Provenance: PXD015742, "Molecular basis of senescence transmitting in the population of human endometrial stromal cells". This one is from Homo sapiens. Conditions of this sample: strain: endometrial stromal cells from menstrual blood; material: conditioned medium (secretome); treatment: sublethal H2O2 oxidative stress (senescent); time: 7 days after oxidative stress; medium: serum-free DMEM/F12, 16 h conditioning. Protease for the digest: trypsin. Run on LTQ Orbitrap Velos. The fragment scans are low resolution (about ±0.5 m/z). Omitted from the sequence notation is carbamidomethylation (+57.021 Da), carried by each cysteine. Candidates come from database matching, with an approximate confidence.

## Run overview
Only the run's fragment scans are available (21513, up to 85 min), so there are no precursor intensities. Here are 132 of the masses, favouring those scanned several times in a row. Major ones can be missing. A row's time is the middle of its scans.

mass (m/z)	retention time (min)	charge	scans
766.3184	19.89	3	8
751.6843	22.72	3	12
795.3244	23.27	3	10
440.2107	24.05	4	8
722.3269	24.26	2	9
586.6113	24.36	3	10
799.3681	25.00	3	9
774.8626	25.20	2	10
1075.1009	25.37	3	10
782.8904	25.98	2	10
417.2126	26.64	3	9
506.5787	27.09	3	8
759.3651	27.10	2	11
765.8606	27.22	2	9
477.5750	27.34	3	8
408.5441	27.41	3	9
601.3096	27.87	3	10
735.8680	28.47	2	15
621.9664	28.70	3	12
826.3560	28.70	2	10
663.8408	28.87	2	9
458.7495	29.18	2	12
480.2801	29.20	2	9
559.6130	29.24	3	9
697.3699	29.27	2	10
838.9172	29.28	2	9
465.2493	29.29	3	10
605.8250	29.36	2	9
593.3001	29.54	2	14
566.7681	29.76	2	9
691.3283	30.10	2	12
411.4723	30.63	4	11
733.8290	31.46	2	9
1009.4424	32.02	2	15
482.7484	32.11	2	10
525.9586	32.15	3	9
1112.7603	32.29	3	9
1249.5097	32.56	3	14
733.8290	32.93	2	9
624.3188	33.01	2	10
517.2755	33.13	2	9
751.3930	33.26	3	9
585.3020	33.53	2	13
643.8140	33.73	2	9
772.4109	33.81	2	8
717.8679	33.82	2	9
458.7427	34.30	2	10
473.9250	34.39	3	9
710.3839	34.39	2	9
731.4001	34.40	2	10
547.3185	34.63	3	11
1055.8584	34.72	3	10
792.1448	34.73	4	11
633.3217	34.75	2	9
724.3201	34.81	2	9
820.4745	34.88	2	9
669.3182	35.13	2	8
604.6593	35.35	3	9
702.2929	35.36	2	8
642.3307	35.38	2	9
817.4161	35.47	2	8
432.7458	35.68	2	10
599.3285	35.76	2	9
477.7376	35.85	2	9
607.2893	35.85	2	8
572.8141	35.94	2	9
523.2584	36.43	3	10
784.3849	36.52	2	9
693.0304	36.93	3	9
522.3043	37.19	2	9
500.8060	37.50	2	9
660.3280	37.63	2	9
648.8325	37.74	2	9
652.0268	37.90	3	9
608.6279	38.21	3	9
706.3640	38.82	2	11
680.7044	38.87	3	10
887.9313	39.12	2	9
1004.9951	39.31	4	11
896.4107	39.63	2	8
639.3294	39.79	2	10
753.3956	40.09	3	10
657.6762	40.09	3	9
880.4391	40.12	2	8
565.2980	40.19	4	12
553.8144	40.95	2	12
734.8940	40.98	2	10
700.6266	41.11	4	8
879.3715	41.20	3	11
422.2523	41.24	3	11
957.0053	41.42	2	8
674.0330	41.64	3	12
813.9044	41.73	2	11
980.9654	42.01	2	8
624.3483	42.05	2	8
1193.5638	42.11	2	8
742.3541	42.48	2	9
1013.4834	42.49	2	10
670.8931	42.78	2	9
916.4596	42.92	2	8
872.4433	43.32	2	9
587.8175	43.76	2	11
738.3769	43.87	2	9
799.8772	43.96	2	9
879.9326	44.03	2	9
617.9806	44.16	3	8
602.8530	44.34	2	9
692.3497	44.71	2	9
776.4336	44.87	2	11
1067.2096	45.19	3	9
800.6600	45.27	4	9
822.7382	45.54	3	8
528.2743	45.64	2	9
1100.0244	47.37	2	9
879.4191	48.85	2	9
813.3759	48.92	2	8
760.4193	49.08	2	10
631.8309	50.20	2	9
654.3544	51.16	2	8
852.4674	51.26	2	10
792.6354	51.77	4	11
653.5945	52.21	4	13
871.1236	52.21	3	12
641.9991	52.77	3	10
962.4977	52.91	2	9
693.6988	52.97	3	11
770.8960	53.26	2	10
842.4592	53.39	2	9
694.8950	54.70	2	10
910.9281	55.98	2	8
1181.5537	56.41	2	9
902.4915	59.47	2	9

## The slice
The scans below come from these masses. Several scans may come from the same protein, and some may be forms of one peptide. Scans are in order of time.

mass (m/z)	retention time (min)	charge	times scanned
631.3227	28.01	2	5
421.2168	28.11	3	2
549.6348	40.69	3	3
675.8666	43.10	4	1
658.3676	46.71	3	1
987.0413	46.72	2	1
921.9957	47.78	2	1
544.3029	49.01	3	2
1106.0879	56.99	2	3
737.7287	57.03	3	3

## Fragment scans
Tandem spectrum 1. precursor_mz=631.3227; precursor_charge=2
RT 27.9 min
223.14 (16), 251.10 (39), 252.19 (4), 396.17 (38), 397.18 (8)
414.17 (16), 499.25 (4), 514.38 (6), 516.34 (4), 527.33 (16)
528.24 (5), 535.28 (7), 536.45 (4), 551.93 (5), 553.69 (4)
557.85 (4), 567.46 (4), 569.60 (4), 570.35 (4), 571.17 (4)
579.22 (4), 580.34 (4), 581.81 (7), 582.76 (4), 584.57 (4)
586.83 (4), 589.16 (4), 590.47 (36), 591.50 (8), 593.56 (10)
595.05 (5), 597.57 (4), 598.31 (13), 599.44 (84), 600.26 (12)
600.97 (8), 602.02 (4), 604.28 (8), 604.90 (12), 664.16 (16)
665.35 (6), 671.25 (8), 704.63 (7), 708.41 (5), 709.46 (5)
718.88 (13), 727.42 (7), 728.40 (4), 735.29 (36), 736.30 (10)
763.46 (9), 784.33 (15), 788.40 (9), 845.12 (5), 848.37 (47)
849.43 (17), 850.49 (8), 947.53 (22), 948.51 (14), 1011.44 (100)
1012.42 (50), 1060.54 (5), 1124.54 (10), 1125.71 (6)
Peak annotations: a2+ = 223.14; b2+ = 251.10; b3-H2O+ = 396.17; b3-H2O+ isotope = 397.18; b3+ = 414.17; a4+ = 499.25; b4+ = 527.33; b4+ isotope = 528.24; y4+ = 535.28; b5-H2O+ = 580.34; b5+ = 598.31; y5+ = 664.16; y5+ isotope = 665.35; b6+ = 727.42; b6+ isotope = 728.40; y6+ = 735.29; y6+ isotope = 736.30; y7+ = 848.37; y7+ isotope = 849.43; y8+ = 1011.44; y8+ isotope = 1012.42; y9+ = 1124.54; y9+ isotope = 1125.71
Match: HLYLAENM[Oxidation]VR [secure]
From: Matrix-remodeling-associated protein 5 (MXRA5, Q9NR99)

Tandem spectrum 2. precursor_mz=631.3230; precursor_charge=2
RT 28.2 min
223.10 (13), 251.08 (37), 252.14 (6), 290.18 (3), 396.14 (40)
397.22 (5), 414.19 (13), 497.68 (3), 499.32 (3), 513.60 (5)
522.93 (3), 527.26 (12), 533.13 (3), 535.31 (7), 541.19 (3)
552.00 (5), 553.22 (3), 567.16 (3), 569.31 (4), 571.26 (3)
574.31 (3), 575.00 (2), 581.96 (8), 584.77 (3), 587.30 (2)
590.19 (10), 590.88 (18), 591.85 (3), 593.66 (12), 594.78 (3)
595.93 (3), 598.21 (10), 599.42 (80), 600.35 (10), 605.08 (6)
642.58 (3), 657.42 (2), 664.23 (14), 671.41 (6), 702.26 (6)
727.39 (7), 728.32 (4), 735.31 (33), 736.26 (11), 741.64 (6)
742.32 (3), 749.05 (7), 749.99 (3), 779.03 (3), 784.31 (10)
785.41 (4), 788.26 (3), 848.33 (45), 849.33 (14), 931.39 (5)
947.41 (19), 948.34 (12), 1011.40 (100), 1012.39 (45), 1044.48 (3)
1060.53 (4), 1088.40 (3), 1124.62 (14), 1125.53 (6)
The same precursor as scan 1 and at about the same time. Shared peaks include scan 1's b5+, b6+, y4+, y5+, y6+, y7+, y8+ and y9+.
Peak annotations: a2+ = 223.10; b2+ = 251.08; b3-H2O+ = 396.14; b3-H2O+ isotope = 397.22; b3+ = 414.19; a4+ = 499.32; b4+ = 527.26; y4+ = 535.31; b5+ = 598.21; y5+ = 664.23; b6+ = 727.39; b6+ isotope = 728.32; y6+ = 735.31; y6+ isotope = 736.26; y7+ = 848.33; y7+ isotope = 849.33; y8+ = 1011.40; y8+ isotope = 1012.39; y9+ = 1124.62; y9+ isotope = 1125.53
Match: HLYLAENM[Oxidation]VR [secure]
From: Matrix-remodeling-associated protein 5 (MXRA5, Q9NR99)

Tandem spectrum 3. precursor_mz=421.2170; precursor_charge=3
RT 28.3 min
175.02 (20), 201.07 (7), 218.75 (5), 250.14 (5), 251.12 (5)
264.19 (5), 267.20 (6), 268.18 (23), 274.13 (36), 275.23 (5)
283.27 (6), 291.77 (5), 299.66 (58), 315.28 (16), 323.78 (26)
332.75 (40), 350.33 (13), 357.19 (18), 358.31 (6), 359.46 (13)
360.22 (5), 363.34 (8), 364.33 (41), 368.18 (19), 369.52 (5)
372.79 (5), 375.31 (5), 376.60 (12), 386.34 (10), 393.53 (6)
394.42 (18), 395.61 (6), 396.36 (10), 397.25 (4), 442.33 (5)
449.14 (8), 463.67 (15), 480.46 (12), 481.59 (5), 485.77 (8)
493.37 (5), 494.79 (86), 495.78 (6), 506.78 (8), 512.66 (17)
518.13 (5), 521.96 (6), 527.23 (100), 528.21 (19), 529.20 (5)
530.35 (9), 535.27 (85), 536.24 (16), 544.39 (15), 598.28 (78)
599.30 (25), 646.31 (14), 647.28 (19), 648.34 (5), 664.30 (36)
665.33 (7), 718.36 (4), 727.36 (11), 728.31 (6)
The same neutral mass as scan 1, at another charge and at about the same time. Recurring here: scan 1's b4+, b5+, b6+, y4+ and y5+.
Peak annotations: y1+ = 175.02; y4++ = 268.18; y2+ = 274.13; b5++ = 299.66; y5-H2O++ = 323.78; y5++ = 332.75; b6++ = 364.33; y6++ = 368.18; b8++ = 494.79; b4+ = 527.23; b4+ isotope = 528.21; y4+ = 535.27; y4+ isotope = 536.24; b9++ = 544.39; b5+ = 598.28; b5+ isotope = 599.30; y5-NH3+ = 647.28; y5-NH3+ isotope = 648.34; y5+ = 664.30; y5+ isotope = 665.33; b6+ = 727.36; b6+ isotope = 728.31
Match: HLYLAENM[Oxidation]VR [secure]
From: Matrix-remodeling-associated protein 5 (MXRA5, Q9NR99)

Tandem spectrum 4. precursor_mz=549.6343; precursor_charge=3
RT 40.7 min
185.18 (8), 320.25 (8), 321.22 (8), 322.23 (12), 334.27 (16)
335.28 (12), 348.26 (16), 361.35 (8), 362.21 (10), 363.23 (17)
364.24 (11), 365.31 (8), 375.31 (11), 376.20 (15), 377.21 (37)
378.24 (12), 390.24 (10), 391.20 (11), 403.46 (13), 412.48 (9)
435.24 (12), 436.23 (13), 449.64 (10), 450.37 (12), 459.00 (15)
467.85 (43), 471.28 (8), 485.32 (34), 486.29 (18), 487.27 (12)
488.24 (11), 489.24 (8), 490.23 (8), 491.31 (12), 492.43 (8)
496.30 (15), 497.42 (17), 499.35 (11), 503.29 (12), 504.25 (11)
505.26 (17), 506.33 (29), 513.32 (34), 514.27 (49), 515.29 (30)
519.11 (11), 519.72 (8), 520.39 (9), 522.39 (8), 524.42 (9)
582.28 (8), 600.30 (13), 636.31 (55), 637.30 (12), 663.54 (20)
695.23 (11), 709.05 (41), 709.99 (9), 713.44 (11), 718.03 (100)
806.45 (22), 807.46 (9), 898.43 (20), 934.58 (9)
Peak annotations: a2+ = 185.18; y2+ = 322.23; y6++ = 375.31; y3+ = 435.24; b9++ = 449.64; y8++ = 467.85; a5+ = 471.28; b5+ = 499.35; b10++ = 506.33; y9++ = 524.42; b6-H2O+ = 582.28; b6+ = 600.30; y5+ = 636.31; y5+ isotope = 637.30; b13++ = 663.54; y13-H2O++ = 709.05; b7+ = 713.44; y13++ = 718.03; y7+ = 806.45; y7+ isotope = 807.46; b9+ = 898.43; y8+ = 934.58
Match: VITGQTLQGLSNLM[Oxidation]R [secure]
From: Matrix-remodeling-associated protein 5 (MXRA5, Q9NR99)

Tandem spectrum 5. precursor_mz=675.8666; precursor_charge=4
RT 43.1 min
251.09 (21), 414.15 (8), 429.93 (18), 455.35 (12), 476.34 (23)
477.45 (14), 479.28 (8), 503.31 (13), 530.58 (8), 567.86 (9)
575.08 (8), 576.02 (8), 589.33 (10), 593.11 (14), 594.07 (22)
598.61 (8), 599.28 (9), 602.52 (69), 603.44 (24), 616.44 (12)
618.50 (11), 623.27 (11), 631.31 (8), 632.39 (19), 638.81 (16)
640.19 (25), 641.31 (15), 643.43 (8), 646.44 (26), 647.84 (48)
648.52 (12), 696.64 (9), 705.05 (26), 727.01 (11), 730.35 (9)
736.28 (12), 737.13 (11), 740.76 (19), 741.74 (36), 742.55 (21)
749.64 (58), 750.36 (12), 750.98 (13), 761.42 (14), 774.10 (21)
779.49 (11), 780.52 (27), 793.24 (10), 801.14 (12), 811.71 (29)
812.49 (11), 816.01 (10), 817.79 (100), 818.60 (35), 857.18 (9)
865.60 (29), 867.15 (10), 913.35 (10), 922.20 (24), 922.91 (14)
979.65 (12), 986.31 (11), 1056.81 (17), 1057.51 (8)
Peak annotations: b2+ = 251.09; b7++ = 429.93; y4+ = 476.34; b4+ = 479.28; y5+ = 589.33; y11++ = 602.52; b5+ = 616.44; y6+ = 646.44; b16+++ = 647.84; b6+ = 730.35; y19+++ = 741.74; b12++ = 749.64; y14++ = 801.14; y21+++ = 817.79; y15++ = 865.60; y16++ = 922.20; y17++ = 986.31; b18++ = 1056.81
Match: LHIDHNKIEFIHPQAFNGLTSLR [secure]
From: Matrix-remodeling-associated protein 5 (MXRA5, Q9NR99)

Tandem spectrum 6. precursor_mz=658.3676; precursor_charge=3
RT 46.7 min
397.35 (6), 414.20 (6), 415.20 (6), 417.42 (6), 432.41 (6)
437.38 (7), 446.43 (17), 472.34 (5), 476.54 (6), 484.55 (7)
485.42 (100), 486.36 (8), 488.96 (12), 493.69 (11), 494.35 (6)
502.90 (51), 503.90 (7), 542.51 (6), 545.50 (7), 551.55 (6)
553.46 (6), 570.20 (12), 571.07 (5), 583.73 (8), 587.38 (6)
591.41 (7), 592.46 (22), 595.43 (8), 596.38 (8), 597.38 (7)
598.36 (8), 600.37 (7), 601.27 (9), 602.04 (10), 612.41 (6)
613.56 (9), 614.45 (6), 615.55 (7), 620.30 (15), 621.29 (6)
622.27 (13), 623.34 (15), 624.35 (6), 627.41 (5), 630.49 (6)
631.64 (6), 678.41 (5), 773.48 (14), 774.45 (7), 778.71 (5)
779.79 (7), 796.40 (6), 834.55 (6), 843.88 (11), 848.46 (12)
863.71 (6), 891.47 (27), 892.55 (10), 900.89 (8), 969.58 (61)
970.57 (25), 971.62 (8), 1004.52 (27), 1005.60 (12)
Peak annotations: b9++ = 446.43; y8++ = 485.42; b10++ = 502.90; y10++ = 570.20; b12++ = 601.27; b6-H2O+ or y11++ = 620.30; y6+ = 773.48; y6+ isotope = 774.45; b16++ = 843.88; b9+ = 891.47; b9+ isotope = 892.55; y8+ = 969.58; y8+ isotope = 970.57; b10+ = 1004.52; b10+ isotope = 1005.60
Match: NHLSSVPVGLPVDLQELR [secure]
From: Leucine-rich repeat transmembrane protein FLRT2 (FLRT2, O43155)

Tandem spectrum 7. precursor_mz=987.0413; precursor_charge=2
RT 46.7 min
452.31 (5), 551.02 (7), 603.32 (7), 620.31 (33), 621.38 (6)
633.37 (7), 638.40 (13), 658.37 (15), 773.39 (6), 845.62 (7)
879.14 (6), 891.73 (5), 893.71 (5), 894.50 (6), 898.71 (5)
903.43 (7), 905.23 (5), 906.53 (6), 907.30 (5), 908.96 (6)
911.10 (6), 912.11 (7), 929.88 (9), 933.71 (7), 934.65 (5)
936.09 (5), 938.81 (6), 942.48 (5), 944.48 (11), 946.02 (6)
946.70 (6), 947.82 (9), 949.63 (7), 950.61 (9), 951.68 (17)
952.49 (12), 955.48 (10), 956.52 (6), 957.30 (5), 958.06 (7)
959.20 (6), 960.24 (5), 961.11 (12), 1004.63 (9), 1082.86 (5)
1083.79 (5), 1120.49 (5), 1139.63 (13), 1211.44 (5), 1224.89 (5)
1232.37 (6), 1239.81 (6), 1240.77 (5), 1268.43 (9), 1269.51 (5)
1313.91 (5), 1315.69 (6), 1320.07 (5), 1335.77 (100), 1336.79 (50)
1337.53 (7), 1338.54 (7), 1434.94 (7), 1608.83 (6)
Peak annotations: b4+ = 452.31; b6-H2O+ = 620.31; b6+ = 638.40; y5+ = 658.37; y6+ = 773.39; y17++ = 929.88; y8-H2O+ = 951.68; y8-H2O+ isotope = 952.49; b10+ = 1004.63; y10+ = 1139.63; b13+ = 1315.69; y12+ = 1335.77; y12+ isotope = 1336.79; y13+ = 1434.94; y15+ = 1608.83
Match: NHLSSVPVGLPVDLQELR [secure]
From: Leucine-rich repeat transmembrane protein FLRT2 (FLRT2, O43155)

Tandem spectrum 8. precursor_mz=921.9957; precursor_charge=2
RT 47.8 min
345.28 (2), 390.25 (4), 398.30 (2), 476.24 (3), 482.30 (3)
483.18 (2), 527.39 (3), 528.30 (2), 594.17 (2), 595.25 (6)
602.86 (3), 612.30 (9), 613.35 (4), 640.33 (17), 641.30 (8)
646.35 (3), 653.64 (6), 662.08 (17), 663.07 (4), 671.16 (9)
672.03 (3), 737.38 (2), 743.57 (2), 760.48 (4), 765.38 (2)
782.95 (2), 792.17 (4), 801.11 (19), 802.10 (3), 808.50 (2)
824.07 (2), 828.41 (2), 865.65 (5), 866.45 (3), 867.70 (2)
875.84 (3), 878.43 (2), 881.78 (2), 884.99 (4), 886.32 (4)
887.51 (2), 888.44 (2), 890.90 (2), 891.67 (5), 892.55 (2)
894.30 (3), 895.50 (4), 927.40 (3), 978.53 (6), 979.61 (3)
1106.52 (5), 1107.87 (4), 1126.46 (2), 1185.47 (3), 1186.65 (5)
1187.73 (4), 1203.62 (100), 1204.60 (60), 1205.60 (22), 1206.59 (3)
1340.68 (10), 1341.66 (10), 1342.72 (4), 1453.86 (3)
Compared with scan 5, this peptide measures about 857.46 Da lighter. Shared peaks include scan 5's y4+, y6+ and y14++.
Peak annotations: b3+ = 390.25; y4+ = 476.24; a5+ = 612.30; b5+ = 640.33; b5+ isotope = 641.30; y6+ = 646.35; y12-H2O++ = 662.08; y12++ = 671.16; b6+ = 737.38; y7+ = 760.48; y14++ = 801.11; y9+ = 978.53; y9+ isotope = 979.61; y10+ = 1106.52; y11-NH3+ = 1186.65; y11-NH3+ isotope = 1187.73; y11+ = 1203.62; y11+ isotope = 1204.60; y12+ = 1340.68; y13+ = 1453.86
Match: IEFIHPQAFNGLTSLR [secure]
From: Matrix-remodeling-associated protein 5 (MXRA5, Q9NR99)

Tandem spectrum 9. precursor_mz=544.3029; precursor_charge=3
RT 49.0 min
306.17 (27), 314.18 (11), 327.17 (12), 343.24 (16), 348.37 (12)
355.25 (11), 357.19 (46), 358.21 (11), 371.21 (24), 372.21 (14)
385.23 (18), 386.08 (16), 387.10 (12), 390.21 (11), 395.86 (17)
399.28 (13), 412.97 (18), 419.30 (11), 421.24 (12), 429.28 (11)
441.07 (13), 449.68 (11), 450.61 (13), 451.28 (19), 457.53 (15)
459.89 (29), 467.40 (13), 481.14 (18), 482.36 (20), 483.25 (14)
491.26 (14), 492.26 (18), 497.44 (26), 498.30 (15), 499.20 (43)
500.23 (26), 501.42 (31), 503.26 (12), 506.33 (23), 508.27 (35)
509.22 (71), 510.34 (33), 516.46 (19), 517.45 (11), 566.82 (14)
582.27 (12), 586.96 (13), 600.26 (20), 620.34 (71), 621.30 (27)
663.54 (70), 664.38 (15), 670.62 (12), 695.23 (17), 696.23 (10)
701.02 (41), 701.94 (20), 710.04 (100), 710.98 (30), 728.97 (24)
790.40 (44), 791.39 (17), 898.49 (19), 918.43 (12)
Against scan 4, this peptide measures about 15.99 Da lighter. Recurring here: scan 4's b5+, b6+, b9+, b10++ and b13++. Shifted by that mass: that scan's y2+ to 306.17, y3+ to 419.30, y5+ to 620.34, y7+ to 790.40, y8+ to 918.43.
Peak annotations: y2+ = 306.17; b3+ = 314.18; a4+ = 343.24; b7++ = 357.19; b4+ = 371.21; y7++ = 395.86; y3+ = 419.30; b8++ = 421.24; y8++ = 459.89; b5+ = 499.20; b10++ = 506.33; y9++ = 516.46; y10++ = 566.82; b6-H2O+ = 582.27; b6+ = 600.26; y5+ = 620.34; y5+ isotope = 621.30; b13++ = 663.54; y13++ = 710.04; b14++ = 728.97; y7+ = 790.40; y7+ isotope = 791.39; b9+ = 898.49; y8+ = 918.43
Match: VITGQTLQGLSNLMR [secure]
From: Matrix-remodeling-associated protein 5 (MXRA5, Q9NR99)

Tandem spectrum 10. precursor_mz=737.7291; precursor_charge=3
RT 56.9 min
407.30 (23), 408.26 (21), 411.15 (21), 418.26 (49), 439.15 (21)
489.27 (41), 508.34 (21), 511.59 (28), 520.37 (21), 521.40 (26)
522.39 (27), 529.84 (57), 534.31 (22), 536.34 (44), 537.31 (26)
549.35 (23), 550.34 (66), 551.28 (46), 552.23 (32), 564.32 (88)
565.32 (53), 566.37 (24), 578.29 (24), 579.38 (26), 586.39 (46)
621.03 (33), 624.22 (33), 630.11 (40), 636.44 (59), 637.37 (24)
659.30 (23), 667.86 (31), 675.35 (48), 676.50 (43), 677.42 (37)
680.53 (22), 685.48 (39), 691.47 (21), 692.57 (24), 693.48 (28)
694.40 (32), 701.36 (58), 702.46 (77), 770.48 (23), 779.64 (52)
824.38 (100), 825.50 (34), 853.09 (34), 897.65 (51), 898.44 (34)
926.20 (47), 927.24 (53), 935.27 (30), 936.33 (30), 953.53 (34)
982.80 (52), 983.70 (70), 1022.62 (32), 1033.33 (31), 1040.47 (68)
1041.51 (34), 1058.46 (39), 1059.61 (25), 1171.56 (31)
Peak annotations: y4+ = 418.26; y5+ = 489.27; b10++ = 529.84; b11++ = 586.39; b12++ = 630.11; y6+ = 636.44; y6+ isotope = 637.37; b6+ = 659.30; b13++ = 694.40; y8+ = 824.38; y8+ isotope = 825.50; b17++ = 897.65; b18++ = 926.20; y18++ or y9-NH3+ = 936.33; y9+ = 953.53; b19++ = 982.80; b20++ = 1033.33; y10+ = 1040.47; y10+ isotope = 1041.51; b10+ = 1058.46; b10+ isotope = 1059.61; b11+ = 1171.56
Match: INLGFNSIQALSETSFAGLTK [secure]
From: Matrix-remodeling-associated protein 5 (MXRA5, Q9NR99)

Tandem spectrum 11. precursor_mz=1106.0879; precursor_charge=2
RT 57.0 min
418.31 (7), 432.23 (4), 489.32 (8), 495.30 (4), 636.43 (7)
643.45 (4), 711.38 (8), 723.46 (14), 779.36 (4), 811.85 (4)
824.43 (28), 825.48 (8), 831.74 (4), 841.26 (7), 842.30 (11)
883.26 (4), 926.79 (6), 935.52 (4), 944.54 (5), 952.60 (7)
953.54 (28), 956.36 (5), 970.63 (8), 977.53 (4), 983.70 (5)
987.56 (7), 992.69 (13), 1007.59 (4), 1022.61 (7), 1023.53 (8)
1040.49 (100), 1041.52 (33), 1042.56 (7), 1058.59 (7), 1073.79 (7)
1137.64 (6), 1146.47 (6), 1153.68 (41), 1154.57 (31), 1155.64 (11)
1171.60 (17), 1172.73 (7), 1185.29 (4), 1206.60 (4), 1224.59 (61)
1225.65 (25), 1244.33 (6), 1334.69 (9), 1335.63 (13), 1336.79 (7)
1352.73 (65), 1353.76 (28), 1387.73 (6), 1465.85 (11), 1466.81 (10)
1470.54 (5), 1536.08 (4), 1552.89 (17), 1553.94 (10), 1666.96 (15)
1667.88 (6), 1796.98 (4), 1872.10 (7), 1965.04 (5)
Same neutral mass as scan 10, in a different charge state and at about the same time. Recurring here: scan 10's b10+, b11+, y4+, y5+, y6+, y8+, y9+ and y10+.
Peak annotations: y4+ = 418.31; y5+ = 489.32; y6+ = 636.43; y7+ = 723.46; y8+ = 824.43; y8+ isotope = 825.48; y9-H2O+ = 935.52; y9+ = 953.54; b9-NH3+ = 970.63; y19-H2O++ = 983.70; b9+ = 987.56; y19++ = 992.69; y10-H2O+ = 1022.61; y10-NH3+ = 1023.53; y10+ = 1040.49; y10+ isotope = 1041.52; b10+ = 1058.59; y11+ = 1153.68; y11+ isotope = 1154.57; b11+ = 1171.60; b11+ isotope = 1172.73; y12-H2O+ = 1206.60; y12+ = 1224.59; y12+ isotope = 1225.65; y13-H2O+ = 1334.69; y13-NH3+ = 1335.63; y13-NH3+ isotope = 1336.79; y13+ = 1352.73; y13+ isotope = 1353.76; b13+ = 1387.73; y14+ = 1465.85; y14+ isotope = 1466.81; y15+ = 1552.89; y15+ isotope = 1553.94; y16+ = 1666.96; y16+ isotope = 1667.88; y17-NH3+ = 1796.98
Match: INLGFNSIQALSETSFAGLTK [secure]
From: Matrix-remodeling-associated protein 5 (MXRA5, Q9NR99)

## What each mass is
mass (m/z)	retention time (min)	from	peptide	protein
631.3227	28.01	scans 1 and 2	HLYLAENM[Oxidation]VR	MXRA5
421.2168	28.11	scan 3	HLYLAENM[Oxidation]VR	MXRA5
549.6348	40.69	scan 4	VITGQTLQGLSNLM[Oxidation]R	MXRA5
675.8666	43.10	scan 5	LHIDHNKIEFIHPQAFNGLTSLR	MXRA5
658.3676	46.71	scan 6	NHLSSVPVGLPVDLQELR	FLRT2
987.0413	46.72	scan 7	NHLSSVPVGLPVDLQELR	FLRT2
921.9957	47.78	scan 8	IEFIHPQAFNGLTSLR	MXRA5
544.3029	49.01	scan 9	VITGQTLQGLSNLMR	MXRA5
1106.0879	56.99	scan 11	INLGFNSIQALSETSFAGLTK	MXRA5
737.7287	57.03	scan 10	INLGFNSIQALSETSFAGLTK	MXRA5

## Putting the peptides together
- Scans 1, 2, 3, 4, 5, 8, 9, 10 and 11: 5 peptides of Matrix-remodeling-associated protein 5 (MXRA5, Q9NR99). These scans cover residues 60-80, 117-154 and 187-196 of its 2828 residues.